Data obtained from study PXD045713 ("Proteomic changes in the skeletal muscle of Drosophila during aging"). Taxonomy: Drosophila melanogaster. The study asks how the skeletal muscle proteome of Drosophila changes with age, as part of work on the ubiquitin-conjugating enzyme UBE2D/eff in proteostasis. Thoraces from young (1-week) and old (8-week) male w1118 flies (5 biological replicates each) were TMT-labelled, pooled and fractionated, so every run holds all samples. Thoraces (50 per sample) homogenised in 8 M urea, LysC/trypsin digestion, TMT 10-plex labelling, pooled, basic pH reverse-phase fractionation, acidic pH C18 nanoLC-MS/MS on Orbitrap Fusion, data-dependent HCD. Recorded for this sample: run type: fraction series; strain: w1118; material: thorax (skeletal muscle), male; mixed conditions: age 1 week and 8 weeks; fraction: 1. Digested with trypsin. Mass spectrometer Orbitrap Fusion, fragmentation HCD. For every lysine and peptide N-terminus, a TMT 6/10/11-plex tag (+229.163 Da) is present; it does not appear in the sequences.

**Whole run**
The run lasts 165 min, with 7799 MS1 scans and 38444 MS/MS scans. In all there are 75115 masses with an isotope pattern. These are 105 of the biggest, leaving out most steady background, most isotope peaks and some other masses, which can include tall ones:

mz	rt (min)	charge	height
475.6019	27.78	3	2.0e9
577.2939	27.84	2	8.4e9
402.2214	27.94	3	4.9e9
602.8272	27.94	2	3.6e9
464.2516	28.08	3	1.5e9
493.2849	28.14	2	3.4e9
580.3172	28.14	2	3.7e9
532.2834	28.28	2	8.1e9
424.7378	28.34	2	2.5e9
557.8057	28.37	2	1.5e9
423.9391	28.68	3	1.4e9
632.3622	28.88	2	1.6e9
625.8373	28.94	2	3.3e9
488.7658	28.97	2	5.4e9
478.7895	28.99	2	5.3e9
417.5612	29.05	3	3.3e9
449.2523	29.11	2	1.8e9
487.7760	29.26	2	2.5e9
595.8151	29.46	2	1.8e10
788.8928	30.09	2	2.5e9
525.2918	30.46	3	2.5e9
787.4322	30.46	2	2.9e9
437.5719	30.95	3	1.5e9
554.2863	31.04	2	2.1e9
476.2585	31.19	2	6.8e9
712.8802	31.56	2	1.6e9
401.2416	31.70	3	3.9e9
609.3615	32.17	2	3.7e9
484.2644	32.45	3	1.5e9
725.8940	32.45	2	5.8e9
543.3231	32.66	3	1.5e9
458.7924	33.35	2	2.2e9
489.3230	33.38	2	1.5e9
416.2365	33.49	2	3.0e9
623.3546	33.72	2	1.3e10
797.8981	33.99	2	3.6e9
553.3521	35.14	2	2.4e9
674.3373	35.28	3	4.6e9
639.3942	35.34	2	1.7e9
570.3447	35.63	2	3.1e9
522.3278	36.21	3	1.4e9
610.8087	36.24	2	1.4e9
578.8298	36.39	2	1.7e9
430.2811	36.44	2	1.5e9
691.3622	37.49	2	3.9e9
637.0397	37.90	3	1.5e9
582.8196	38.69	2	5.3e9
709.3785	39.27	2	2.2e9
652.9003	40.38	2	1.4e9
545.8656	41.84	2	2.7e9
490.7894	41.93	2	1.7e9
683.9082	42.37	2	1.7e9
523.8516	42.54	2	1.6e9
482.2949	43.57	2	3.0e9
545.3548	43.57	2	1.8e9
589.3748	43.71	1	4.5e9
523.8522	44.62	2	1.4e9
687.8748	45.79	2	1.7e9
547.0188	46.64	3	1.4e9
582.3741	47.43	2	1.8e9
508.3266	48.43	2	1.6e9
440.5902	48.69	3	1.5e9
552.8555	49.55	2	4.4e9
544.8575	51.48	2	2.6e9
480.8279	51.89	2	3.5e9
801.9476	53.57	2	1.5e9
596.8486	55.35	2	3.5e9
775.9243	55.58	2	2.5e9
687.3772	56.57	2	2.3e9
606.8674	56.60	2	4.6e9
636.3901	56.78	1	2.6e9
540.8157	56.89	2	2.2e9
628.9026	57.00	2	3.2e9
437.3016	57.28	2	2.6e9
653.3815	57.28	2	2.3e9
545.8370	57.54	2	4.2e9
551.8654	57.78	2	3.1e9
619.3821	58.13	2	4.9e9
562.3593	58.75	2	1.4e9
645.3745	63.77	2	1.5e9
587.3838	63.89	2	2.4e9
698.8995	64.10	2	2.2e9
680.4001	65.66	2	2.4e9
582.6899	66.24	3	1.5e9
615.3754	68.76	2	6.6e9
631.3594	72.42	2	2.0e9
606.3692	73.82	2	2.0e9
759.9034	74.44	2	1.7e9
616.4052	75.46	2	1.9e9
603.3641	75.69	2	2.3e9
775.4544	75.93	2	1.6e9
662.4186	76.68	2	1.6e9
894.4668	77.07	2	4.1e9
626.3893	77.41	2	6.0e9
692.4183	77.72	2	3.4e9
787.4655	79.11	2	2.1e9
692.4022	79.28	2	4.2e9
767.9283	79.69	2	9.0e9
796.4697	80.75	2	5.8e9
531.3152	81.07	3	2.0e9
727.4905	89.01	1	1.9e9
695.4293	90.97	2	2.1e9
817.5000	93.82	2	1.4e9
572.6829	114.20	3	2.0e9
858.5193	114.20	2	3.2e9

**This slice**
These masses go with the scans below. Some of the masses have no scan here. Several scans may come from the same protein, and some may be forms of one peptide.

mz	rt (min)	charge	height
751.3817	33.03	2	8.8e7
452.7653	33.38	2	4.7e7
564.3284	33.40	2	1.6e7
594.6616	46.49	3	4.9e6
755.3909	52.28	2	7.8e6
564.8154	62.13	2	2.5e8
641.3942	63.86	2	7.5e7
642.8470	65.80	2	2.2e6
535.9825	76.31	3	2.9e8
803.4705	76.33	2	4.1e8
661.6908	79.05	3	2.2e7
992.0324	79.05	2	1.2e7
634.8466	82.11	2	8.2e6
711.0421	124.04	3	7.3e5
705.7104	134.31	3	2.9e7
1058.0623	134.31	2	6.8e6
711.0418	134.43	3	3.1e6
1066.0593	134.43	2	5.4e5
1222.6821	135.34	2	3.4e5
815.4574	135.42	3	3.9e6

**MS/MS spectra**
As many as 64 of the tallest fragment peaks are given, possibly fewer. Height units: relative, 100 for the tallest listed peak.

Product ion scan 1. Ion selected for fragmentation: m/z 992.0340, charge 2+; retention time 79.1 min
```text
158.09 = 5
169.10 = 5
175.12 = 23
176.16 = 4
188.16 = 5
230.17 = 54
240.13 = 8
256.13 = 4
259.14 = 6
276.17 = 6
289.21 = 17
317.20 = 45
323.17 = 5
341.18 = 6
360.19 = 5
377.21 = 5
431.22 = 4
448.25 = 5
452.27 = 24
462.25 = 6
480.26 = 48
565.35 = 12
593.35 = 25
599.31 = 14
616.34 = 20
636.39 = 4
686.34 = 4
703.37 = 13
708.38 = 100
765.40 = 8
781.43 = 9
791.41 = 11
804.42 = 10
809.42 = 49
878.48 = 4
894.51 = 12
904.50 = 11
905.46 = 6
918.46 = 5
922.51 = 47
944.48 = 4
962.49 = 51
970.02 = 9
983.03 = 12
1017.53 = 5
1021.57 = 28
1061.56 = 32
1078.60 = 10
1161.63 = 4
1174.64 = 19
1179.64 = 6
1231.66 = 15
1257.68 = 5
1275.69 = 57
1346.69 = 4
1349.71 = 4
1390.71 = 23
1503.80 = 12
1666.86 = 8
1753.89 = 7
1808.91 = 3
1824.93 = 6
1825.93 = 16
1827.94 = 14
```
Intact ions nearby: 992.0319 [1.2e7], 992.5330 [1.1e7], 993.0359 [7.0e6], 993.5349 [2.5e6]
Match: SYLDTLVGTTSPAATTR
Certainty: 0.99
Also possible: -
From: RE55542p (yellow-e, Q9VFV1)
Peaks accounted for: 158.09 (y(1)-17), 169.10 (internal-PA), 175.12 (y(1)), 230.17 (cleaved tag), 240.13 (internal-PAA), 256.13 (internal-SPA), 259.14 (y(2)-17), 276.17 (y(2)), 289.21 (a(1)), 317.20 (b(1)), 341.18 (internal-PAAT), 360.19 (y(3)-17), 377.21 (y(3)), 431.22 (y(4)-17), 448.25 (y(4)), 452.27 (a(2)), 462.25 (b(2)-18), 480.26 (b(2)), 565.35 (a(3)), 593.35 (b(3)), 599.31 (y(6)-17), 616.34 (y(6)), 686.34 (y(7)-17), 703.37 (y(7)), 708.38 (b(4)), 781.43 (a(5)), 791.41 (b(5)-18), 804.42 (y(8)), 809.42 (b(5)), 894.51 (a(6)), 904.50 (b(6)-18), 905.46 (y(9)), 922.51 (b(6)), 944.48 (y(10)-18), 962.49 (y(10)), 983.03 (prec-18(2+)), 1021.57 (b(7)), 1061.56 (y(11)), 1078.60 (b(8)), 1161.63 (b(9)-18), 1174.64 (y(12)), 1179.64 (b(9)), 1257.68 (y(13)-18), 1275.69 (y(13)), 1349.71 (b(11)-18), 1390.71 (y(14)), 1503.80 (y(15)), 1666.86 (y(16))

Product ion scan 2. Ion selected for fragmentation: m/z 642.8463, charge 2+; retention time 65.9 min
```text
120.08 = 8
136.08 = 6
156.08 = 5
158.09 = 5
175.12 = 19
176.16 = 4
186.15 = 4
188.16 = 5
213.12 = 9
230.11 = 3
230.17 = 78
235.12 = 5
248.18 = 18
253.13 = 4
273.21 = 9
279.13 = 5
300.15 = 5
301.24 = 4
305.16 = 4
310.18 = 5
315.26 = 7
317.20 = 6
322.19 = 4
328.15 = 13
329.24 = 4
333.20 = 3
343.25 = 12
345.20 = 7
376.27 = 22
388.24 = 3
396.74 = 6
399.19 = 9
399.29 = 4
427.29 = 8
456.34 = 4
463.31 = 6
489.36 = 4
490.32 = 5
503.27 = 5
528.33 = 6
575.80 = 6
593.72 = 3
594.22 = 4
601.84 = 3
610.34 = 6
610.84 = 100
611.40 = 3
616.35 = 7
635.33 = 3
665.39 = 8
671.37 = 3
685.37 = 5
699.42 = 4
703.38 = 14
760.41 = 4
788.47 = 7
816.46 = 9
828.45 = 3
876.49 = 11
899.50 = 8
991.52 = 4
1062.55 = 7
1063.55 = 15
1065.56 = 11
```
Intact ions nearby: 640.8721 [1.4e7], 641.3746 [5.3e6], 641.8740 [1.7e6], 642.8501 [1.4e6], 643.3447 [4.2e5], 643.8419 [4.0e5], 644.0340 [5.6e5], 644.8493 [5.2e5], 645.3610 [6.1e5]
Match: DGTLSLM(+15.99)FR
Certainty: 0.99
Also possible: -
From: Inwardly rectifying potassium channel 2, isoform D (Irk2, A0A0B4LHI9)
Peaks accounted for: 120.08 (immonium F), 158.09 (y(1)-17), 175.12 (y(1)), 230.17 (cleaved tag), 305.16 (y(2)-17), 317.20 (a(1)), 322.19 (y(2)), 345.20 (b(1)), 503.27 (b(3)), 610.84 (prec-64(2+)), 616.35 (b(4)), 685.37 (b(5)-18), 703.38 (b(5)), 788.47 (a(6)), 816.46 (b(6)), 876.49 (y(8)-64), 899.50 (b(7)-64)

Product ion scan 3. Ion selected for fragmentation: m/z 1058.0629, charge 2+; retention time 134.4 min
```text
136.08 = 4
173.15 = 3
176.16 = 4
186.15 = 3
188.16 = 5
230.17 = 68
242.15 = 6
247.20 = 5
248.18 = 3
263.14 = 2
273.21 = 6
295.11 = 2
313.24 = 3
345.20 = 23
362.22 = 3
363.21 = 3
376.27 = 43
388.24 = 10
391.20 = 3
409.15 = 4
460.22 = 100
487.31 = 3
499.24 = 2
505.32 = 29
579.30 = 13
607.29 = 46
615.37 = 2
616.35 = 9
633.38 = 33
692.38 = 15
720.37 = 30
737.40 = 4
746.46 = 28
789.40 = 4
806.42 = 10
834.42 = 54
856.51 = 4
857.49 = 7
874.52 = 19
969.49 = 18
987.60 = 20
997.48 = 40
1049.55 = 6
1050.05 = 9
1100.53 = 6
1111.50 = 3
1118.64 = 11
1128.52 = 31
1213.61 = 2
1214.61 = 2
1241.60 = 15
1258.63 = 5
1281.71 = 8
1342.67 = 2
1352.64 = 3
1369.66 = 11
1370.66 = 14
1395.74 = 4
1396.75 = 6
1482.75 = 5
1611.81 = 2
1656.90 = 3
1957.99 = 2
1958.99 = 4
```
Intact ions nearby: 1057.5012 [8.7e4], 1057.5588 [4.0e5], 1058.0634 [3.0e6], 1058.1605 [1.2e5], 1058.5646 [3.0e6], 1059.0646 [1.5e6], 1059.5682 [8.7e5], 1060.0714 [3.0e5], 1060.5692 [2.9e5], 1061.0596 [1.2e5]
Match: DDFLNYMLQLQEK
Certainty: 0.99
Also possible: -
From: Probable cytochrome P450 28d1 (Cyp28d1, Q9VMT5) (or a close relative)
Peaks accounted for: 136.08 (immonium Y), 230.17 (cleaved tag), 242.15 (internal-LQ), 295.11 (internal-YM), 345.20 (b(1)), 376.27 (y(1)), 391.20 (internal-LNY), 409.15 (internal-NYM), 460.22 (b(2)), 487.31 (y(2)-18), 505.32 (y(2)), 579.30 (a(3)), 607.29 (b(3)), 615.37 (y(3)-18), 616.35 (y(3)-17), 633.38 (y(3)), 692.38 (a(4)), 720.37 (b(4)), 746.46 (y(4)), 806.42 (a(5)), 834.42 (b(5)), 856.51 (y(5)-18), 857.49 (y(5)-17), 874.52 (y(5)), 969.49 (a(6)), 987.60 (y(6)), 997.48 (b(6)), 1049.55 (prec-17(2+)), 1050.05 (prec-17(2+) iso1), 1100.53 (a(7)), 1111.50 (b(7)-17), 1118.64 (y(7)), 1128.52 (b(7)), 1213.61 (a(8)), 1214.61 (a(8) iso1), 1241.60 (b(8)), 1281.71 (y(8)), 1352.64 (b(9)-17), 1369.66 (b(9)), 1370.66 (b(9) iso1), 1395.74 (y(9)), 1396.75 (y(9) iso1), 1482.75 (b(10))

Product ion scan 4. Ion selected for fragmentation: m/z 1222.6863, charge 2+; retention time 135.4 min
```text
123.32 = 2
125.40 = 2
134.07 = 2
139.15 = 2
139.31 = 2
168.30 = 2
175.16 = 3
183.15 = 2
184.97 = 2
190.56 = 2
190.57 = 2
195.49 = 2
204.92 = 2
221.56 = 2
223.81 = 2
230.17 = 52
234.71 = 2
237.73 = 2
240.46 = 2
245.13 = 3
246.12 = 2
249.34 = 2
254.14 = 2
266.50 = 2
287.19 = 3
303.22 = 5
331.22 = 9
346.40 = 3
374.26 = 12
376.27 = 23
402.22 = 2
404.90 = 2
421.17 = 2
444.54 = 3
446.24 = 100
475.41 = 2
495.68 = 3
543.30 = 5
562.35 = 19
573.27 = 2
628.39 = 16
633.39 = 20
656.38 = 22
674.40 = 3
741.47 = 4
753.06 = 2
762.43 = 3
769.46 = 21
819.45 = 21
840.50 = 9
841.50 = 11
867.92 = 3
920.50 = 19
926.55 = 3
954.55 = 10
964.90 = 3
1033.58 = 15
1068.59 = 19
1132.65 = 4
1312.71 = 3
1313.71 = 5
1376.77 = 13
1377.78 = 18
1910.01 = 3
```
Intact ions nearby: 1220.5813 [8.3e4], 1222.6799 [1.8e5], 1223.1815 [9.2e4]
Match: TDPILANNPFVLTGEAWK
Certainty: 0.99
Also possible: -
From: Probable cytochrome P450 28d1 (Cyp28d1, Q9VMT5)
Peaks accounted for: 230.17 (cleaved tag), 245.13 (internal-PF), 303.22 (a(1)), 331.22 (b(1)), 376.27 (y(1)), 446.24 (b(2)), 543.30 (b(3)), 562.35 (y(2)), 628.39 (a(4)), 633.39 (y(3)), 656.38 (b(4)), 741.47 (a(5)), 762.43 (y(4)), 769.46 (b(5)), 819.45 (y(5)), 840.50 (b(6)), 920.50 (y(6)), 926.55 (a(7)), 954.55 (b(7)), 1033.58 (y(7)), 1068.59 (b(8)), 1132.65 (y(8)), 1312.71 (b(10)), 1313.71 (b(10) iso1), 1376.77 (y(10)), 1377.78 (y(10) iso1)

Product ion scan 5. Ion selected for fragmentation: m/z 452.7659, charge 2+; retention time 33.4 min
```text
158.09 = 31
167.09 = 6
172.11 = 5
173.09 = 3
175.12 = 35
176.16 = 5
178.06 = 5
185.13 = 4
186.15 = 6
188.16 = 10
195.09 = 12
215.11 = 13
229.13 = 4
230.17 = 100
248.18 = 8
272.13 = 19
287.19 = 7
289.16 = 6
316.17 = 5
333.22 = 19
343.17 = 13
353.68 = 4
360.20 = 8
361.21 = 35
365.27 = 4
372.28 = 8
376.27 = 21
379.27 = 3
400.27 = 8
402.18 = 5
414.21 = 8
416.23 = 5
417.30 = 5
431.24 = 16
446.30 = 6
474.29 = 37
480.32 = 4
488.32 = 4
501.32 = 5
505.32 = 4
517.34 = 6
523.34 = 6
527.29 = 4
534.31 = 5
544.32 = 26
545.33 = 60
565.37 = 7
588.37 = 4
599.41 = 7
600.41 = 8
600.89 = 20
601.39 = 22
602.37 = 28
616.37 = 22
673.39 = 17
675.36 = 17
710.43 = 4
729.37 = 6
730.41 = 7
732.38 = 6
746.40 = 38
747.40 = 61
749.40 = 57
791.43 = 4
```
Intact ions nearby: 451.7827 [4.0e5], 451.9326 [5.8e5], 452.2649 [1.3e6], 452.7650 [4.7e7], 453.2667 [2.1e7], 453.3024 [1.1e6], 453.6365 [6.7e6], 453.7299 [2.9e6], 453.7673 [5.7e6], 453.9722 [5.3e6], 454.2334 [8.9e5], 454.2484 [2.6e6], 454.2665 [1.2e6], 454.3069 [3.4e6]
Match: MLAAGGR
Certainty: 0.99
Also possible: -
From: Uncharacterized protein, isoform B (CK02656, Q9VPJ9)
Peaks accounted for: 158.09 (y(1)-17), 175.12 (y(1)), 185.13 (internal-LA), 215.11 (y(2)-17), 230.17 (cleaved tag), 272.13 (y(3)-17), 289.16 (y(3)), 333.22 (a(1)), 343.17 (y(4)-17), 360.20 (y(4)), 361.21 (b(1)), 414.21 (y(5)-17), 431.24 (y(5)), 446.30 (a(2)), 474.29 (b(2)), 517.34 (a(3)), 527.29 (y(6)-17), 544.32 (y(6)), 545.33 (b(3)), 588.37 (a(4)), 616.37 (b(4)), 673.39 (b(5)), 730.41 (b(6))

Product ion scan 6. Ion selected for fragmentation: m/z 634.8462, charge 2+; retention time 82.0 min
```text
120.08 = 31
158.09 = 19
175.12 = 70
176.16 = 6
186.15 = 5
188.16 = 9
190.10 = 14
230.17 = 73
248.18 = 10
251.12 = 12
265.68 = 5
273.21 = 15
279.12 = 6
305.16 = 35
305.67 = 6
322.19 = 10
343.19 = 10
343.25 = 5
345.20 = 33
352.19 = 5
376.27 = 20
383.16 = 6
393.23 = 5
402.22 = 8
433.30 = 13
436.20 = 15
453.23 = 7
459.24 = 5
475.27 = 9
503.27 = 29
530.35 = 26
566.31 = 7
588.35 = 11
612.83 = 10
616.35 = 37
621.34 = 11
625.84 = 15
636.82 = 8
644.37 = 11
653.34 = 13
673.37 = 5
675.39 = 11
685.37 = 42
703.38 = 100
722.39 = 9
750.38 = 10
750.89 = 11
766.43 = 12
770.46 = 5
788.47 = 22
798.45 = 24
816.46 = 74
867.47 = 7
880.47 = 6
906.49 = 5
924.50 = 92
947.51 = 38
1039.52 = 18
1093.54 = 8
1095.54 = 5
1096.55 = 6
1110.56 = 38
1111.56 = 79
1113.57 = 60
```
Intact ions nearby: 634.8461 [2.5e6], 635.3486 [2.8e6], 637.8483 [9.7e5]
Compared with scan 2, the neutral mass is about 16.00 Da lighter. Shared peaks include scan 2's b(1), b(3), b(4), b(5), b(6), y(1) and y(2).
Match: DGTLSLMFR
Certainty: 0.99
Also possible: -
From: Inwardly rectifying potassium channel 2, isoform D (Irk2, A0A0B4LHI9)
Peaks accounted for: 120.08 (immonium F), 158.09 (y(1)-17), 175.12 (y(1)), 230.17 (cleaved tag), 251.12 (internal-MF-28), 279.12 (internal-MF), 305.16 (y(2)-17), 322.19 (y(2)), 345.20 (b(1)), 402.22 (b(2)), 436.20 (y(3)-17), 453.23 (y(3)), 475.27 (a(3)), 503.27 (b(3)), 566.31 (y(4)), 588.35 (a(4)), 616.35 (b(4)), 625.84 (prec-18(2+)), 653.34 (y(5)), 675.39 (a(5)), 685.37 (b(5)-18), 703.38 (b(5)), 766.43 (y(6)), 788.47 (a(6)), 798.45 (b(6)-18), 816.46 (b(6)), 867.47 (y(7)), 906.49 (y(8)-18), 924.50 (y(8)), 947.51 (b(7))

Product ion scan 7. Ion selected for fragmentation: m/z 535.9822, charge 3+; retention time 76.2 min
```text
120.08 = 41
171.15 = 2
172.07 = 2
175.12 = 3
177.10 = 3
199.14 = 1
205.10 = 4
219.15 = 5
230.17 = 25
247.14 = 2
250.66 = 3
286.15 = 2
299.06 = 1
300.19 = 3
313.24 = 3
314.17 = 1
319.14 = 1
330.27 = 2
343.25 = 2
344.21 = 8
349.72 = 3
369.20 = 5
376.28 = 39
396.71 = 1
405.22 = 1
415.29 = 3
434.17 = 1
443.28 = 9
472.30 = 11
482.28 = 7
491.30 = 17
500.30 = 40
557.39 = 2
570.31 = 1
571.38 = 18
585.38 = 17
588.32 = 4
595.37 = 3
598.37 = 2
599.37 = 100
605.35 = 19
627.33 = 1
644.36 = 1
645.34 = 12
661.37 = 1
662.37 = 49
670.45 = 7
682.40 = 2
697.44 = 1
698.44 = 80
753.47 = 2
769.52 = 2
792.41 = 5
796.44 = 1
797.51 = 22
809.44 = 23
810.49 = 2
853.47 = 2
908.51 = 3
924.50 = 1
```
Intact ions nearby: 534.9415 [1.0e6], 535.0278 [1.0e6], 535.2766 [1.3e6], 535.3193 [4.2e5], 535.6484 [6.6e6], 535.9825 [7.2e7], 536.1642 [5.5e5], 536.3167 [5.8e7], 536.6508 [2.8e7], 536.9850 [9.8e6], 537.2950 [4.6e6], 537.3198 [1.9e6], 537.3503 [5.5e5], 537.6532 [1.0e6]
Match: LELPAGNSLLGHR
Certainty: 0.90
Also possible: -
From: RE55542p (yellow-e, Q9VFV1)
Peaks accounted for: 175.12 (y(1)), 230.17 (cleaved tag), 343.25 (b(1)), 369.20 (y(3)), 472.30 (b(2)), 482.28 (y(4)), 557.39 (a(3)), 585.38 (b(3)), 595.37 (y(5)), 682.40 (y(6)), 753.47 (b(5)), 796.44 (y(7)), 810.49 (b(6)), 853.47 (y(8)), 924.50 (y(9))

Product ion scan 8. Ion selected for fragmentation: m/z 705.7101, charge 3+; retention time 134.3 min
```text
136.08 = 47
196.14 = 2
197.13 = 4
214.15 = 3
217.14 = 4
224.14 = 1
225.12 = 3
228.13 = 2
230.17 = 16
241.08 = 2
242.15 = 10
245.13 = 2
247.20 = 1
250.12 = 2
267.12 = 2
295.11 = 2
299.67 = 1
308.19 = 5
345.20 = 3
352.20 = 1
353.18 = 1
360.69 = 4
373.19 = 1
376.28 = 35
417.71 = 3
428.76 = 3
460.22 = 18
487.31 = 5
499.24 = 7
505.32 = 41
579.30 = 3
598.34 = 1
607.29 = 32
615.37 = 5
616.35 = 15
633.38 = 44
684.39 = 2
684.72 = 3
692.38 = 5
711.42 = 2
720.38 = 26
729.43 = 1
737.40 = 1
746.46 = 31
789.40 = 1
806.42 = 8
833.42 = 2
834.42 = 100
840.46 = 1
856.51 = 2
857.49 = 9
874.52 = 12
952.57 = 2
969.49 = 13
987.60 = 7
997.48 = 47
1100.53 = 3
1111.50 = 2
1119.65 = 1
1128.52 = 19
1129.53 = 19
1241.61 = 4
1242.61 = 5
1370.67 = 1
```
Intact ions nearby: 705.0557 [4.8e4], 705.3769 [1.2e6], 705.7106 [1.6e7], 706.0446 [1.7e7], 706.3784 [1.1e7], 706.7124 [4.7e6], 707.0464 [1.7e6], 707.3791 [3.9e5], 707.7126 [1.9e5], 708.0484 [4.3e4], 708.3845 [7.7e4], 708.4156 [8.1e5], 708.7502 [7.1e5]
Same neutral mass as scan 3, in a different charge state and at about the same time. Shared peaks include that scan's b(7), b(8), y(1), y(2), y(3), y(4), y(5) and y(6).
Match: DDFLNYMLQLQEK
Certainty: 0.99
Also possible: -
From: Probable cytochrome P450 28d1 (Cyp28d1, Q9VMT5) (or a close relative)
Peaks accounted for: 136.08 (immonium Y), 214.15 (internal-LQ-28), 217.14 (internal-ML-28), 228.13 (internal-LN), 230.17 (cleaved tag), 242.15 (internal-LQ), 245.13 (internal-ML), 267.12 (internal-YM-28), 295.11 (internal-YM), 308.19 (y(3)-18(2+)), 345.20 (b(1)), 373.19 (internal-MLQ), 376.28 (y(1)), 428.76 (y(5)-18(2+)), 460.22 (b(2)), 487.31 (y(2)-18), 505.32 (y(2)), 579.30 (a(3)), 607.29 (b(3)), 615.37 (y(3)-18), 616.35 (y(3)-17), 633.38 (y(3)), 692.38 (a(4)), 720.38 (b(4)), 729.43 (y(4)-17), 746.46 (y(4)), 806.42 (a(5)), 834.42 (b(5)), 856.51 (y(5)-18), 857.49 (y(5)-17), 874.52 (y(5)), 969.49 (a(6)), 987.60 (y(6)), 997.48 (b(6)), 1100.53 (a(7)), 1111.50 (b(7)-17), 1128.52 (b(7)), 1129.53 (b(7) iso1), 1241.61 (b(8)), 1242.61 (b(8) iso1)

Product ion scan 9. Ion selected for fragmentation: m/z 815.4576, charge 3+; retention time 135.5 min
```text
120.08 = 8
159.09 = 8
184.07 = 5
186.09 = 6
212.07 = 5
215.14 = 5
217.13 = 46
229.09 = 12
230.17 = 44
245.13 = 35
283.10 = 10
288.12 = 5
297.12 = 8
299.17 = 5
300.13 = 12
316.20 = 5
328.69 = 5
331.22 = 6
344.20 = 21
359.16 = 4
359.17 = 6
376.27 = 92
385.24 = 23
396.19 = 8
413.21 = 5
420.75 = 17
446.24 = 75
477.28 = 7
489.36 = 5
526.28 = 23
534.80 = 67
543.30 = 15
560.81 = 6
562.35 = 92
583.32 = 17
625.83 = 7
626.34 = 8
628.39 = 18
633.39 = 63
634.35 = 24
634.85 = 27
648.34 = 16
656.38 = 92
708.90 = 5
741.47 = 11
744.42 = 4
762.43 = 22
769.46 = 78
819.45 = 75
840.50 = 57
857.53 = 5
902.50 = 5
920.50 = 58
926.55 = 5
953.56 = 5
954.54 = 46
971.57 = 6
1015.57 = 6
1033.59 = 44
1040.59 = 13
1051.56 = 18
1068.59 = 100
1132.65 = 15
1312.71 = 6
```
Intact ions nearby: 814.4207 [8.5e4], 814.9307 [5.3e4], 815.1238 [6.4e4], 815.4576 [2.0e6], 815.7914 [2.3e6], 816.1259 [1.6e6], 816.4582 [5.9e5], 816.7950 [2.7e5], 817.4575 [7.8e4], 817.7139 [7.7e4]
Same neutral mass as scan 4, in a different charge state and at about the same time. Recurring here: that scan's y(1), y(2), y(3), y(4), y(5), y(6), y(7) and y(8).
Match: TDPILANNPFVLTGEAWK
Certainty: 0.99
Also possible: -
From: Probable cytochrome P450 28d1 (Cyp28d1, Q9VMT5)
Peaks accounted for: 120.08 (immonium F), 159.09 (immonium W), 186.09 (internal-AN), 215.14 (internal-LT), 217.13 (internal-PF-28), 229.09 (internal-NN), 230.17 (cleaved tag), 245.13 (internal-PF), 288.12 (internal-TGE), 299.17 (internal-LAN), 300.13 (internal-ANN), 331.22 (b(1)), 344.20 (internal-PFV), 359.16 (internal-TGEA), 359.17 (internal-NPF), 376.27 (y(1)), 413.21 (internal-LANN), 446.24 (b(2)), 543.30 (b(3)), 562.35 (y(2)), 628.39 (a(4)), 633.39 (y(3)), 656.38 (b(4)), 741.47 (a(5)), 744.42 (y(4)-18), 762.43 (y(4)), 769.46 (b(5)), 819.45 (y(5)), 840.50 (b(6)), 902.50 (y(6)-18), 920.50 (y(6)), 926.55 (a(7)), 954.54 (b(7)), 1015.57 (y(7)-18), 1033.59 (y(7)), 1040.59 (a(8)), 1051.56 (b(8)-17), 1068.59 (b(8)), 1132.65 (y(8)), 1312.71 (b(10))

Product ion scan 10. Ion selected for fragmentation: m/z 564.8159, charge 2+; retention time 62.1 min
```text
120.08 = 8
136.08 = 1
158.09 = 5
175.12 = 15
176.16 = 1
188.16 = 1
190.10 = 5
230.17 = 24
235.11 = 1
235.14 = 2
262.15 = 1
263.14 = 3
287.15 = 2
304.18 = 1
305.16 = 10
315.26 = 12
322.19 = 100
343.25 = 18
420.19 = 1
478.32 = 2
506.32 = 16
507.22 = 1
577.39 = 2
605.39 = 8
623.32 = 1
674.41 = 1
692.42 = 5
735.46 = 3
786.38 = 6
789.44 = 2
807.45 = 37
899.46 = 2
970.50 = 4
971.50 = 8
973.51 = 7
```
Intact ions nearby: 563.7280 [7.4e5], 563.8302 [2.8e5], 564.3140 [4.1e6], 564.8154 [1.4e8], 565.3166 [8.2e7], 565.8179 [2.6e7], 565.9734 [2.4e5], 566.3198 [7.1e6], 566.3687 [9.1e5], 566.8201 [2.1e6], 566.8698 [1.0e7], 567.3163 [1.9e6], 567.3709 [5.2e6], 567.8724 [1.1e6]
Match: IYVSDFR
Certainty: 0.95
Also possible: -
From: Probable cytochrome P450 28d1 (Cyp28d1, Q9VMT5)
Peaks accounted for: 120.08 (immonium F), 136.08 (immonium Y), 158.09 (y(1)-17), 175.12 (y(1)), 230.17 (cleaved tag), 235.14 (internal-YV-28), 263.14 (internal-YV), 304.18 (y(2)-18), 305.16 (y(2)-17), 315.26 (a(1)), 322.19 (y(2)), 343.25 (b(1)), 420.19 (y(3)-17), 478.32 (a(2)), 506.32 (b(2)), 507.22 (y(4)-17), 577.39 (a(3)), 605.39 (b(3)), 623.32 (y(5)), 674.41 (b(4)-18), 692.42 (b(4)), 786.38 (y(6)), 789.44 (b(5)-18), 807.45 (b(5))

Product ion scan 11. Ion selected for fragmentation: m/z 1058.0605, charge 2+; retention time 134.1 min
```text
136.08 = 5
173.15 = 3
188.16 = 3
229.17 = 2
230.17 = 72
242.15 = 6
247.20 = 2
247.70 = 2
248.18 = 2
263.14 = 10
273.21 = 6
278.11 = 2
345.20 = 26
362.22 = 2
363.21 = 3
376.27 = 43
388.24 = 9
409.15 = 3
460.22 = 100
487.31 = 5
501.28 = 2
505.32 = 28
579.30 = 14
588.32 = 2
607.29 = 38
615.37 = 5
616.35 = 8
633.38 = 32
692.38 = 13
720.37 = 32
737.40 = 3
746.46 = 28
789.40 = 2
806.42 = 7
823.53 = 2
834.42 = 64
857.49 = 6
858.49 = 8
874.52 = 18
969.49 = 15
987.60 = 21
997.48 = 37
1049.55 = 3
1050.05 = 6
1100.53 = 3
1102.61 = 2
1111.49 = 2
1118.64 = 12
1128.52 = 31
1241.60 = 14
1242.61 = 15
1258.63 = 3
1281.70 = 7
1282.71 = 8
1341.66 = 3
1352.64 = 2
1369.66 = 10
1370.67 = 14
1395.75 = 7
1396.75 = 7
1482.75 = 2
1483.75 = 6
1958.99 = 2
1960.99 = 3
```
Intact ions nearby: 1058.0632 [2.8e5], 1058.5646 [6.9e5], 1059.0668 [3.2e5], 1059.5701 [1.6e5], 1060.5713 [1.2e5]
Same neutral mass as scan 8, at another charge and at about the same time. Recurring here: that scan's b(7), b(8), y(1), y(2), y(3), y(4), y(5) and y(6).
Match: DDFLNYMLQLQEK
Certainty: 0.99
Also possible: -
From: Probable cytochrome P450 28d1 (Cyp28d1, Q9VMT5) (or a close relative)
Peaks accounted for: 136.08 (immonium Y), 230.17 (cleaved tag), 242.15 (internal-LQ), 278.11 (internal-NY), 345.20 (b(1)), 376.27 (y(1)), 409.15 (internal-NYM), 460.22 (b(2)), 487.31 (y(2)-18), 505.32 (y(2)), 579.30 (a(3)), 607.29 (b(3)), 615.37 (y(3)-18), 616.35 (y(3)-17), 633.38 (y(3)), 692.38 (a(4)), 720.37 (b(4)), 746.46 (y(4)), 806.42 (a(5)), 834.42 (b(5)), 857.49 (y(5)-17), 874.52 (y(5)), 969.49 (a(6)), 987.60 (y(6)), 997.48 (b(6)), 1049.55 (prec-17(2+)), 1050.05 (prec-17(2+) iso1), 1100.53 (a(7)), 1111.49 (b(7)-17), 1118.64 (y(7)), 1128.52 (b(7)), 1241.60 (b(8)), 1242.61 (b(8) iso1), 1281.70 (y(8)), 1282.71 (y(8) iso1), 1341.66 (a(9)), 1352.64 (b(9)-17), 1369.66 (b(9)), 1370.67 (b(9) iso1), 1395.75 (y(9)), 1396.75 (y(9) iso1), 1482.75 (b(10))

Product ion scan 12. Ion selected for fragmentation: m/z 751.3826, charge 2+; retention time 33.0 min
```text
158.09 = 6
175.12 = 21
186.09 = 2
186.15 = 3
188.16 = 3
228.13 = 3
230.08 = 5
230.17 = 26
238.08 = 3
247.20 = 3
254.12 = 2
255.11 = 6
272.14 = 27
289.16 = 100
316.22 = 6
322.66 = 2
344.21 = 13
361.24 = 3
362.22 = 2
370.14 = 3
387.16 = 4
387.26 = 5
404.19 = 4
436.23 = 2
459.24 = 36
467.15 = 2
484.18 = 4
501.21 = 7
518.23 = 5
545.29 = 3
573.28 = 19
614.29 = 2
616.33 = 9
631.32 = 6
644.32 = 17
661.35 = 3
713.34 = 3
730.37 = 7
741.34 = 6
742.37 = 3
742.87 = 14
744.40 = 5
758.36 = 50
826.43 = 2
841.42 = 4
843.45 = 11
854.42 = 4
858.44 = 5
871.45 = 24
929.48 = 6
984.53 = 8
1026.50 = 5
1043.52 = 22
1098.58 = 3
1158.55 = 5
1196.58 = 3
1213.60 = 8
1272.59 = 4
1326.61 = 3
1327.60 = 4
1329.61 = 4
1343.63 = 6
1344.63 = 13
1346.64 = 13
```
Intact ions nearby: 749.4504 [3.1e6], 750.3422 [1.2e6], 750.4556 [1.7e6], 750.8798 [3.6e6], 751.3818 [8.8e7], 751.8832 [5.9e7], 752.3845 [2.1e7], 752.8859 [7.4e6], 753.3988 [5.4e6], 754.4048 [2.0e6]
Match: NDNANLLNDNR
Certainty: 0.99
Also possible: -
From: Uncharacterized protein, isoform B (CK02656, Q9VPJ9)
Peaks accounted for: 158.09 (y(1)-17), 175.12 (y(1)), 186.09 (internal-NA), 228.13 (internal-NL), 230.08 (internal-DN), 230.17 (cleaved tag), 272.14 (y(2)-17), 289.16 (y(2)), 316.22 (a(1)), 344.21 (b(1)), 387.16 (y(3)-17), 404.19 (y(3)), 459.24 (b(2)), 501.21 (y(4)-17), 518.23 (y(4)), 545.29 (a(3)), 573.28 (b(3)), 614.29 (y(5)-17), 616.33 (a(4)), 631.32 (y(5)), 644.32 (b(4)), 730.37 (a(5)), 741.34 (b(5)-17), 742.37 (prec-18(2+)), 742.87 (prec-17(2+)), 744.40 (y(6)), 758.36 (b(5)), 841.42 (y(7)-17), 843.45 (a(6)), 854.42 (b(6)-17), 858.44 (y(7)), 871.45 (b(6)), 929.48 (y(8)), 984.53 (b(7)), 1026.50 (y(9)-17), 1043.52 (y(9)), 1098.58 (b(8)), 1158.55 (y(10)), 1196.58 (b(9)-17), 1213.60 (b(9))

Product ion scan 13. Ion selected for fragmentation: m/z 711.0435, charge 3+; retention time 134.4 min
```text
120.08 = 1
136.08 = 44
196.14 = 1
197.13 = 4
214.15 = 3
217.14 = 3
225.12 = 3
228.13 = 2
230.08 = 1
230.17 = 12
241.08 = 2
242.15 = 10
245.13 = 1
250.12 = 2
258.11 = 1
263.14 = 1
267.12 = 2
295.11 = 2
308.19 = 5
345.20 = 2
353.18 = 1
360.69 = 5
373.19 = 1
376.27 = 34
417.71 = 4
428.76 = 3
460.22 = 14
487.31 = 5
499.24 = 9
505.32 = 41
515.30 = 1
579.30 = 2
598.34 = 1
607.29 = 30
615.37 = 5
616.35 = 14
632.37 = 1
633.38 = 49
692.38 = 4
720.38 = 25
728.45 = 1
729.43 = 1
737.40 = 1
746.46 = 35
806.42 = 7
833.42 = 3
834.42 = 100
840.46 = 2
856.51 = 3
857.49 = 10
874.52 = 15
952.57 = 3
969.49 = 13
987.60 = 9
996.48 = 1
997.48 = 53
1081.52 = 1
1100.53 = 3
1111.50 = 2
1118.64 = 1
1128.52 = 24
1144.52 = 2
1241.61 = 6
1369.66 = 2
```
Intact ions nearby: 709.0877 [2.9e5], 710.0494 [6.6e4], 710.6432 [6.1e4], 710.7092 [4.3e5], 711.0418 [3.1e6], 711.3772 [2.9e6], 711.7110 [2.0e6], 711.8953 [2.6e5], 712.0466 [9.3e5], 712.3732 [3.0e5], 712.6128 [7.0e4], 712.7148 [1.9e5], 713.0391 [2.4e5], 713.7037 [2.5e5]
Against scan 3, the neutral mass is about 16.00 Da heavier. Recurring here: scan 3's b(5), b(6), y(1), y(2), y(3), y(4), y(5) and y(6). Moved by the same mass: that scan's b(7) to 1144.52.
Match: DDFLNYM(+15.99)LQLQEK
Certainty: 0.99
Also possible: -
From: Probable cytochrome P450 28d1 (Cyp28d1, Q9VMT5) (or a close relative)
Peaks accounted for: 120.08 (immonium F), 136.08 (immonium Y), 214.15 (internal-LQ-28), 228.13 (internal-LN), 230.17 (cleaved tag), 242.15 (internal-LQ), 258.11 (internal-QE), 308.19 (y(3)-18(2+)), 345.20 (b(1)), 376.27 (y(1)), 428.76 (y(5)-18(2+)), 460.22 (b(2)), 487.31 (y(2)-18), 505.32 (y(2)), 579.30 (a(3)), 607.29 (b(3)), 615.37 (y(3)-18), 616.35 (y(3)-17), 633.38 (y(3)), 692.38 (a(4)), 720.38 (b(4)), 728.45 (y(4)-18), 729.43 (y(4)-17), 746.46 (y(4)), 806.42 (a(5)), 834.42 (b(5)), 856.51 (y(5)-18), 857.49 (y(5)-17), 874.52 (y(5)), 969.49 (a(6)), 987.60 (y(6)), 997.48 (b(6)), 1144.52 (b(7))

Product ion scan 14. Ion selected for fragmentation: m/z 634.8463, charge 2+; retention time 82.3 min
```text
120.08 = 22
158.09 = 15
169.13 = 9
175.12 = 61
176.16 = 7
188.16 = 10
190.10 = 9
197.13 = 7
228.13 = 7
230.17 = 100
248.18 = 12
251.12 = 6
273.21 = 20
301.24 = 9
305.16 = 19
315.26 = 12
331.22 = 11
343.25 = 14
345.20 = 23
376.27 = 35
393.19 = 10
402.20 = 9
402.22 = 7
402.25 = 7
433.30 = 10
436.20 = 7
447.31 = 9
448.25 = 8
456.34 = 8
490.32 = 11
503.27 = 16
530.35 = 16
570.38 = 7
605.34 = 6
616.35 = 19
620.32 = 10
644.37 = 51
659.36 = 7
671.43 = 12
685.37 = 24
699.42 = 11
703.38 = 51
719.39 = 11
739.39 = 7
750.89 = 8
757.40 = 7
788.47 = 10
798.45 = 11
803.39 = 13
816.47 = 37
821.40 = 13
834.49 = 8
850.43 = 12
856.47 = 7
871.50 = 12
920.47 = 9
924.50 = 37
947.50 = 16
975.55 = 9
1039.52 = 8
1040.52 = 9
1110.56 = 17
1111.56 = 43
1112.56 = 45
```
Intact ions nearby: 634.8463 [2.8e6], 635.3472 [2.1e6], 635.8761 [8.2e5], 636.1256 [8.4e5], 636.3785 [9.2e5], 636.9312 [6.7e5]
Same precursor as scan 6 and at about the same time. The peaks in common include scan 6's b(2), b(3), b(4), b(5), b(6), b(7), y(1) and y(8).
Match: DGTLSLMFR
Certainty: 0.99
Also possible: -
From: Inwardly rectifying potassium channel 2, isoform D (Irk2, A0A0B4LHI9)
Peaks accounted for: 120.08 (immonium F), 158.09 (y(1)-17), 175.12 (y(1)), 230.17 (cleaved tag), 305.16 (y(2)-17), 345.20 (b(1)), 402.22 (b(2)), 436.20 (y(3)-17), 503.27 (b(3)), 616.35 (b(4)), 685.37 (b(5)-18), 703.38 (b(5)), 788.47 (a(6)), 798.45 (b(6)-18), 816.47 (b(6)), 924.50 (y(8)), 947.50 (b(7))

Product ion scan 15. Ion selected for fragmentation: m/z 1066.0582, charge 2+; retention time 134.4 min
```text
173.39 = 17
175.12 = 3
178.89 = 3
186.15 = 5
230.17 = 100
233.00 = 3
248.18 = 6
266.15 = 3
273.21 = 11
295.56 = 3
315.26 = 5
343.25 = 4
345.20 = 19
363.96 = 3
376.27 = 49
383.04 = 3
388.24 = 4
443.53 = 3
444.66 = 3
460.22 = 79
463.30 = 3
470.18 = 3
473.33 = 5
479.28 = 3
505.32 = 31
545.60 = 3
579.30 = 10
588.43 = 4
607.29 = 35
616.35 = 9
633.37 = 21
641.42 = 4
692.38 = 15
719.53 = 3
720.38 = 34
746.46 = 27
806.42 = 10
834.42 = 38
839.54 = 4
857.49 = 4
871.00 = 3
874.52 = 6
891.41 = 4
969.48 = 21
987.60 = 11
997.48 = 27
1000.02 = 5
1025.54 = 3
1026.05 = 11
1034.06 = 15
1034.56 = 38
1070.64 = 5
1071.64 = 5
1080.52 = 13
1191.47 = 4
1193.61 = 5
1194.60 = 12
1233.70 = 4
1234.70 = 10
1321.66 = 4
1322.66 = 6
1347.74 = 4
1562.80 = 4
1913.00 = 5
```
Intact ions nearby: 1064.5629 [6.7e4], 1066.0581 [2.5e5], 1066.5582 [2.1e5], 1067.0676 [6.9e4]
Same neutral mass as scan 13, in a different charge state and at about the same time. Recurring here: scan 13's b(5), b(6), y(1), y(2), y(3), y(4), y(5) and y(6).
Match: DDFLNYM(+15.99)LQLQEK
Certainty: 0.99
Also possible: -
From: Probable cytochrome P450 28d1 (Cyp28d1, Q9VMT5) (or a close relative)
Peaks accounted for: 230.17 (cleaved tag), 345.20 (b(1)), 376.27 (y(1)), 460.22 (b(2)), 505.32 (y(2)), 579.30 (a(3)), 607.29 (b(3)), 616.35 (y(3)-17), 633.37 (y(3)), 692.38 (a(4)), 720.38 (b(4)), 746.46 (y(4)), 806.42 (a(5)), 834.42 (b(5)), 857.49 (y(5)-17), 874.52 (y(5)), 969.48 (a(6)), 987.60 (y(6)), 997.48 (b(6)), 1034.06 (prec-64(2+)), 1070.64 (y(7)-64), 1071.64 (y(7)-64 iso1), 1080.52 (b(7)-64), 1233.70 (y(8)-64), 1321.66 (b(9)-64), 1347.74 (y(9)-64), 1562.80 (b(11)-64)

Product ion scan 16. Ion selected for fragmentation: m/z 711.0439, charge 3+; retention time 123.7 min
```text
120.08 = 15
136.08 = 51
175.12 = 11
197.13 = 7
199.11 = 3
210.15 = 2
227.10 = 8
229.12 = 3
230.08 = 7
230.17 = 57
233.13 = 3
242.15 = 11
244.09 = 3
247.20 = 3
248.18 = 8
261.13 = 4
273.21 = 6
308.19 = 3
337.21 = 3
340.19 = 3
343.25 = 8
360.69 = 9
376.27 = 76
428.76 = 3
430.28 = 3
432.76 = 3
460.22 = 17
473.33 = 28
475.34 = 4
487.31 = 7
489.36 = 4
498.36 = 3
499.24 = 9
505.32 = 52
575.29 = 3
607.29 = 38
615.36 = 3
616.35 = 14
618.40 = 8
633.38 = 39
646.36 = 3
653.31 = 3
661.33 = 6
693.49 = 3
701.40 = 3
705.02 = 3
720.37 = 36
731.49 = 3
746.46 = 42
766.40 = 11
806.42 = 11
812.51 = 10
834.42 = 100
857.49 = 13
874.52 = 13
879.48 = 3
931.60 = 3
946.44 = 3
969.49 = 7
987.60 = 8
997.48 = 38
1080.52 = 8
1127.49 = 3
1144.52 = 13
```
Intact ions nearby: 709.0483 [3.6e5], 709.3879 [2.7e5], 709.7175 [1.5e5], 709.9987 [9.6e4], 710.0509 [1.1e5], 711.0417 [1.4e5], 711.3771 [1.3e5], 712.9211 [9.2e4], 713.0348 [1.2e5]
Same precursor as scan 13, but 11 min earlier. The peaks in common include scan 13's b(6), b(7), y(1), y(2), y(3), y(4), y(5) and y(6).
Match: DDFLNYM(+15.99)LQLQEK
Certainty: 0.99
Also possible: -
From: Probable cytochrome P450 28d1 (Cyp28d1, Q9VMT5) (or a close relative)
Peaks accounted for: 120.08 (immonium F), 136.08 (immonium Y), 230.17 (cleaved tag), 233.13 (internal-M(+15.99)L-28), 242.15 (internal-LQ), 261.13 (internal-M(+15.99)L), 308.19 (y(3)-18(2+)), 376.27 (y(1)), 428.76 (y(5)-18(2+)), 460.22 (b(2)), 487.31 (y(2)-18), 505.32 (y(2)), 607.29 (b(3)), 615.36 (y(3)-18), 616.35 (y(3)-17), 633.38 (y(3)), 720.37 (b(4)), 746.46 (y(4)), 806.42 (a(5)), 834.42 (b(5)), 857.49 (y(5)-17), 874.52 (y(5)), 969.49 (a(6)), 987.60 (y(6)), 997.48 (b(6)), 1080.52 (b(7)-64), 1127.49 (b(7)-17), 1144.52 (b(7))

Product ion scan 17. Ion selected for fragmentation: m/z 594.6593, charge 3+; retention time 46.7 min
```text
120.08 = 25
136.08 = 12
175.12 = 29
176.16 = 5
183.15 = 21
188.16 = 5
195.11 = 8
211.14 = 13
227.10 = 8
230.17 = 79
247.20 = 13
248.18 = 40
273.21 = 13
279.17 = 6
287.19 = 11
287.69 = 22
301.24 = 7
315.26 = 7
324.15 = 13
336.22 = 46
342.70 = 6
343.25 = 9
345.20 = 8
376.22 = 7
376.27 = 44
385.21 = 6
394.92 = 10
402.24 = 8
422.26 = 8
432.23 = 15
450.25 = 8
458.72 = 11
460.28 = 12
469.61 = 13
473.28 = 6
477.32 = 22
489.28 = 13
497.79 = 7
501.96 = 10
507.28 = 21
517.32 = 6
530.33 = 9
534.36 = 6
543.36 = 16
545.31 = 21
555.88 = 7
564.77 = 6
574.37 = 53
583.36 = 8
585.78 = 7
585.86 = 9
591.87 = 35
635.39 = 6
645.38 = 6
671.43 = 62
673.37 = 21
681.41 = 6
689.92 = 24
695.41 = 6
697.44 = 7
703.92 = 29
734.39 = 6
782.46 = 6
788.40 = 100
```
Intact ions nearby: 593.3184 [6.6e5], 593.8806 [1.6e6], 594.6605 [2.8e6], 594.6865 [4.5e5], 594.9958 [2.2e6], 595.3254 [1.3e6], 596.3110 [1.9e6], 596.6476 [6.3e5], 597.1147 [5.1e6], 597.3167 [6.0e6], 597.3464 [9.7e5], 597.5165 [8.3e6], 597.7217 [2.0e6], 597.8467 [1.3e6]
Match: DSLQDPPEPPTK
Certainty: 0.99
Also possible: -
From: AT25567p (Dmel\CG6607, Q9VC66)
Peaks accounted for: 195.11 (internal-PP), 227.10 (internal-PE), 230.17 (cleaved tag), 287.69 (y(3)(2+)), 324.15 (internal-PPE), 336.22 (y(4)(2+)), 345.20 (b(1)), 376.27 (y(1)), 432.23 (b(2)), 477.32 (y(2)), 497.79 (y(7)(2+)), 517.32 (a(3)), 545.31 (b(3)), 574.37 (y(3)), 645.38 (a(4)), 671.43 (y(4)), 673.37 (b(4)), 782.46 (y(5)-18), 788.40 (b(5))

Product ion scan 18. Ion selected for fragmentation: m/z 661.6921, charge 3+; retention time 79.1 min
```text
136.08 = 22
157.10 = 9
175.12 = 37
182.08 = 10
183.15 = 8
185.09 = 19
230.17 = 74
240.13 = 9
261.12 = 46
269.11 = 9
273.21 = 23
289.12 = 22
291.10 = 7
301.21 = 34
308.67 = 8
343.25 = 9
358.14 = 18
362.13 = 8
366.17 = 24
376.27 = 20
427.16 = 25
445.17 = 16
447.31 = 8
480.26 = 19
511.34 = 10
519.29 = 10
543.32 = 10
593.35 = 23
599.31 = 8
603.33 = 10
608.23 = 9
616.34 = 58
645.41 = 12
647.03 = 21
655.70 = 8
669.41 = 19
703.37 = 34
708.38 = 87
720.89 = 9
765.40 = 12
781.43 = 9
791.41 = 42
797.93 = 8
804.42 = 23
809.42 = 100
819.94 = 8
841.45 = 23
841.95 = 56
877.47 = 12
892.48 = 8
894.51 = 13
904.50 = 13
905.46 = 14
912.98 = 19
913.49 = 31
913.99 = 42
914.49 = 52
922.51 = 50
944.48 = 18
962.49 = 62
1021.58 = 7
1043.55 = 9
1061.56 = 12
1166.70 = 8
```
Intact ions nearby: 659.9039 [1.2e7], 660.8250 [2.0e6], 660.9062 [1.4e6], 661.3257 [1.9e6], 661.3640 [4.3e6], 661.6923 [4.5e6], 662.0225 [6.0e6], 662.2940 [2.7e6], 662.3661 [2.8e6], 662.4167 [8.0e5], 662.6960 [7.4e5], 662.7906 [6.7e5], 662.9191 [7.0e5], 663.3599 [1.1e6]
Same neutral mass as scan 1, at another charge and at about the same time. Shared peaks include that scan's b(7), y(1), y(6), y(7), y(8), y(9), y(10) and y(11).
Match: SYLDTLVGTTSPAATTR
Certainty: 0.99
Also possible: -
From: RE55542p (yellow-e, Q9VFV1)
Peaks accounted for: 136.08 (immonium Y), 157.10 (internal-VG), 175.12 (y(1)), 185.09 (internal-SP), 230.17 (cleaved tag), 240.13 (internal-PAA), 308.67 (y(6)(2+)), 480.26 (b(2)), 519.29 (y(5)), 593.35 (b(3)), 599.31 (y(6)-17), 616.34 (y(6)), 703.37 (y(7)), 708.38 (b(4)), 781.43 (a(5)), 791.41 (b(5)-18), 804.42 (y(8)), 809.42 (b(5)), 894.51 (a(6)), 904.50 (b(6)-18), 905.46 (y(9)), 922.51 (b(6)), 944.48 (y(10)-18), 962.49 (y(10)), 1021.58 (b(7)), 1043.55 (y(11)-18), 1061.56 (y(11))

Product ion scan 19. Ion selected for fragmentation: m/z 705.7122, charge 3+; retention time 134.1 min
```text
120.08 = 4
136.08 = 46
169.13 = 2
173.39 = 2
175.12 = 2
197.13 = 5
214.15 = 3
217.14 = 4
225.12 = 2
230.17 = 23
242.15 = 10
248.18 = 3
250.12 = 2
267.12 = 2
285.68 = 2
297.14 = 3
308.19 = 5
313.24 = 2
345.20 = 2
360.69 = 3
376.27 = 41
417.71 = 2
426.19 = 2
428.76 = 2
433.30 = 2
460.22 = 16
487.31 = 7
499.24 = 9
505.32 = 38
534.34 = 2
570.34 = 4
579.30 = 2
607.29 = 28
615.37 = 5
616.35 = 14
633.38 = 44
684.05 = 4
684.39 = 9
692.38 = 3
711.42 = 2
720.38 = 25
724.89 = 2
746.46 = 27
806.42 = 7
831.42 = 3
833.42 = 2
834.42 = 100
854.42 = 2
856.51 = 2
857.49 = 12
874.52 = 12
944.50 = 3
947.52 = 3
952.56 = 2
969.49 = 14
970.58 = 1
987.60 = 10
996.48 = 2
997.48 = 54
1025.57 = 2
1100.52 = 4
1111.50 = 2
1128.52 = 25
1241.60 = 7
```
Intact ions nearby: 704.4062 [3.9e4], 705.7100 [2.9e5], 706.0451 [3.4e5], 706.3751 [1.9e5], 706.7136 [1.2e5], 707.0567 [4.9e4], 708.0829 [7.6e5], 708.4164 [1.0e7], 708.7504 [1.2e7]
Same neutral mass as scan 3, in a different charge state and at about the same time. Shared peaks include that scan's b(7), b(8), y(1), y(2), y(3), y(4), y(5) and y(6).
Match: DDFLNYMLQLQEK
Certainty: 0.99
Also possible: -
From: Probable cytochrome P450 28d1 (Cyp28d1, Q9VMT5) (or a close relative)
Peaks accounted for: 120.08 (immonium F), 136.08 (immonium Y), 214.15 (internal-LQ-28), 230.17 (cleaved tag), 242.15 (internal-LQ), 308.19 (y(3)-18(2+)), 345.20 (b(1)), 376.27 (y(1)), 428.76 (y(5)-18(2+)), 460.22 (b(2)), 487.31 (y(2)-18), 505.32 (y(2)), 579.30 (a(3)), 607.29 (b(3)), 615.37 (y(3)-18), 616.35 (y(3)-17), 633.38 (y(3)), 692.38 (a(4)), 720.38 (b(4)), 746.46 (y(4)), 806.42 (a(5)), 834.42 (b(5)), 856.51 (y(5)-18), 857.49 (y(5)-17), 874.52 (y(5)), 969.49 (a(6)), 970.58 (y(6)-17), 987.60 (y(6)), 997.48 (b(6)), 1100.52 (a(7)), 1111.50 (b(7)-17), 1128.52 (b(7)), 1241.60 (b(8))

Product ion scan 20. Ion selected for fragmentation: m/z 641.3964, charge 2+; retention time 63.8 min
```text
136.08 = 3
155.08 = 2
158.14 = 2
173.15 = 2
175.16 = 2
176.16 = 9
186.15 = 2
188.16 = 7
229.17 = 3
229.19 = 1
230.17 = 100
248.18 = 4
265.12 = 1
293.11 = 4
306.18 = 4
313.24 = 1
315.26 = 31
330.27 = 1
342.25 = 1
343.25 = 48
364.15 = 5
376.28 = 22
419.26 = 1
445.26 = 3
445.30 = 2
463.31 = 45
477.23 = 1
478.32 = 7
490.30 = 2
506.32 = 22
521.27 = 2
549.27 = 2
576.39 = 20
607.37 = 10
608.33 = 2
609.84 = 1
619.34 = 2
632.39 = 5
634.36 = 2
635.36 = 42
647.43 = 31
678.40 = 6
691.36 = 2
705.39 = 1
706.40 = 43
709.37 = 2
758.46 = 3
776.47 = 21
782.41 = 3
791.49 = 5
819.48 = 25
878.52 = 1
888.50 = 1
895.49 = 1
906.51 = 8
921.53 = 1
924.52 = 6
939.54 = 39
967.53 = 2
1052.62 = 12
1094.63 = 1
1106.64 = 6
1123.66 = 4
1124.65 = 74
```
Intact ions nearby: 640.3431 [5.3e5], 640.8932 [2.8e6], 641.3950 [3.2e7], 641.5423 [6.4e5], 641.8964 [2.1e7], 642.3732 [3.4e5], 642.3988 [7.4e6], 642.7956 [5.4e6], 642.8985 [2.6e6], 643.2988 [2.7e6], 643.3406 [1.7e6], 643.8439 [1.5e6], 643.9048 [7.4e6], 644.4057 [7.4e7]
Match: LYEAISK
Certainty: 0.99
Also possible: -
From: HDC01001 (Sfp26Ad, Q6IHT7)
Peaks accounted for: 136.08 (immonium Y), 230.17 (cleaved tag), 265.12 (internal-YE-28), 293.11 (internal-YE), 315.26 (a(1)), 343.25 (b(1)), 364.15 (internal-YEA), 376.28 (y(1)), 445.30 (y(2)-18), 463.31 (y(2)), 477.23 (internal-YEAI), 478.32 (a(2)), 506.32 (b(2)), 576.39 (y(3)), 607.37 (a(3)), 632.39 (prec-18(2+)), 635.36 (b(3)), 647.43 (y(4)), 678.40 (a(4)), 706.40 (b(4)), 758.46 (y(5)-18), 776.47 (y(5)), 791.49 (a(5)), 819.48 (b(5)), 878.52 (a(6)), 888.50 (b(6)-18), 906.51 (b(6)), 921.53 (y(6)-18), 939.54 (y(6))

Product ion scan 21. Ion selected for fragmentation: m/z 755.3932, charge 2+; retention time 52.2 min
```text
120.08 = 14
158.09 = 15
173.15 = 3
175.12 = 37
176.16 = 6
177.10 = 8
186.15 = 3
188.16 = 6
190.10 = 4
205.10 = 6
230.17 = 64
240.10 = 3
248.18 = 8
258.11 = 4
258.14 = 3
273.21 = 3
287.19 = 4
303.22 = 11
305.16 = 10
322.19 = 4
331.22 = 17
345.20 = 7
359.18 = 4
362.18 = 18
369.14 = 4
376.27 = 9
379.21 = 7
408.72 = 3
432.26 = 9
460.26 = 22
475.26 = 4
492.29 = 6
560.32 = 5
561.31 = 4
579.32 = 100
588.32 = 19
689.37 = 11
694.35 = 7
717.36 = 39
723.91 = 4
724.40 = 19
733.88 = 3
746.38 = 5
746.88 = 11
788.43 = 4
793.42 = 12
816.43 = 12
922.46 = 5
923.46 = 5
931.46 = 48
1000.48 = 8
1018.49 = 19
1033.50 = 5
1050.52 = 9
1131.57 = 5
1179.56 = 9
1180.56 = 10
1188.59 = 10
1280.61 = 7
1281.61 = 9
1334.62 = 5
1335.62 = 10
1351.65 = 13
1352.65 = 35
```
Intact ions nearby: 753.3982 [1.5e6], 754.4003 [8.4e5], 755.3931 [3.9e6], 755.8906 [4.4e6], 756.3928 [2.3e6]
Match: TEQEVDSLGFR
Certainty: 0.99
Also possible: -
From: AT25567p (Dmel\CG6607, Q9VC66)
Peaks accounted for: 120.08 (immonium F), 158.09 (y(1)-17), 175.12 (y(1)), 177.10 (internal-GF-28), 205.10 (internal-GF), 230.17 (cleaved tag), 240.10 (internal-EQ-18), 258.11 (internal-EQ), 258.14 (internal-SLG), 303.22 (a(1)), 305.16 (y(2)-17), 322.19 (y(2)), 331.22 (b(1)), 362.18 (y(3)-17), 379.21 (y(3)), 432.26 (a(2)), 460.26 (b(2)), 475.26 (y(4)-17), 492.29 (y(4)), 560.32 (a(3)), 561.31 (y(5)-18), 579.32 (y(5)), 588.32 (b(3)), 689.37 (a(4)), 694.35 (y(6)), 717.36 (b(4)), 746.38 (prec-18(2+)), 788.43 (a(5)), 793.42 (y(7)), 816.43 (b(5)), 922.46 (y(8)), 923.46 (y(8) iso1), 931.46 (b(6)), 1000.48 (b(7)-18), 1018.49 (b(7)), 1033.50 (y(9)-17), 1050.52 (y(9)), 1131.57 (b(8)), 1179.56 (y(10)), 1180.56 (y(10) iso1), 1188.59 (b(9))

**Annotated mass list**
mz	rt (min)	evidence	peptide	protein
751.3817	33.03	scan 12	NDNANLLNDNR	Uncharacterized protein, isoform B (Q9VPJ9)
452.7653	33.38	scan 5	MLAAGGR	Uncharacterized protein, isoform B (Q9VPJ9)
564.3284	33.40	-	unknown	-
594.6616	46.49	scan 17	DSLQDPPEPPTK	AT25567p (Q9VC66)
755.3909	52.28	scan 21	TEQEVDSLGFR	AT25567p (Q9VC66)
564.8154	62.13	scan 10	IYVSDFR	Cyp28d1
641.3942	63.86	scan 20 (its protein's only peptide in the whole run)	LYEAISK	Sfp26Ad (rests on one peptide)
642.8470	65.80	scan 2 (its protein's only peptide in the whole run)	DGTLSLM(+15.99)FR	Irk2 (rests on one peptide)
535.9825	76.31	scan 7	LELPAGNSLLGHR	yellow-e
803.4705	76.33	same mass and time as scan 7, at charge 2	LELPAGNSLLGHR	yellow-e
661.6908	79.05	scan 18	SYLDTLVGTTSPAATTR	yellow-e
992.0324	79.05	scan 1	SYLDTLVGTTSPAATTR	yellow-e
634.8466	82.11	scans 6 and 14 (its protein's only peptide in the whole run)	DGTLSLMFR	Irk2 (rests on one peptide)
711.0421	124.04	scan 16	DDFLNYM(+15.99)LQLQEK	Cyp28d1 (or a close relative)
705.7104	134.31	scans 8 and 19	DDFLNYMLQLQEK	Cyp28d1 (or a close relative)
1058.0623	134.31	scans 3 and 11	DDFLNYMLQLQEK	Cyp28d1 (or a close relative)
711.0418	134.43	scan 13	DDFLNYM(+15.99)LQLQEK	Cyp28d1 (or a close relative)
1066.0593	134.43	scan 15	DDFLNYM(+15.99)LQLQEK	Cyp28d1 (or a close relative)
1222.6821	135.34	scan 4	TDPILANNPFVLTGEAWK	Cyp28d1
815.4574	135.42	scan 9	TDPILANNPFVLTGEAWK	Cyp28d1

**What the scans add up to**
- Scans 1, 7 and 18: 2 peptides of RE55542p (yellow-e, Q9VFV1). These scans cover residues 388-400 and 486-502 of its 530 residues.
- Scans 3, 4, 8, 9, 10, 11, 13, 15, 16 and 19: 3 peptides of Probable cytochrome P450 28d1 (Cyp28d1, Q9VMT5). These scans cover residues 95-101, 116-133 and 276-288 of its 502 residues. 1 of the peptides could also come from a close relative.
- Scans 5 and 12: 2 peptides of Uncharacterized protein, isoform B (CK02656, Q9VPJ9). These scans cover residues 4-14 and 229-235 of its 698 residues.
- Scans 17 and 21: 2 peptides of AT25567p (Dmel\CG6607, Q9VC66). These scans cover residues 62-72 and 298-309 of its 406 residues.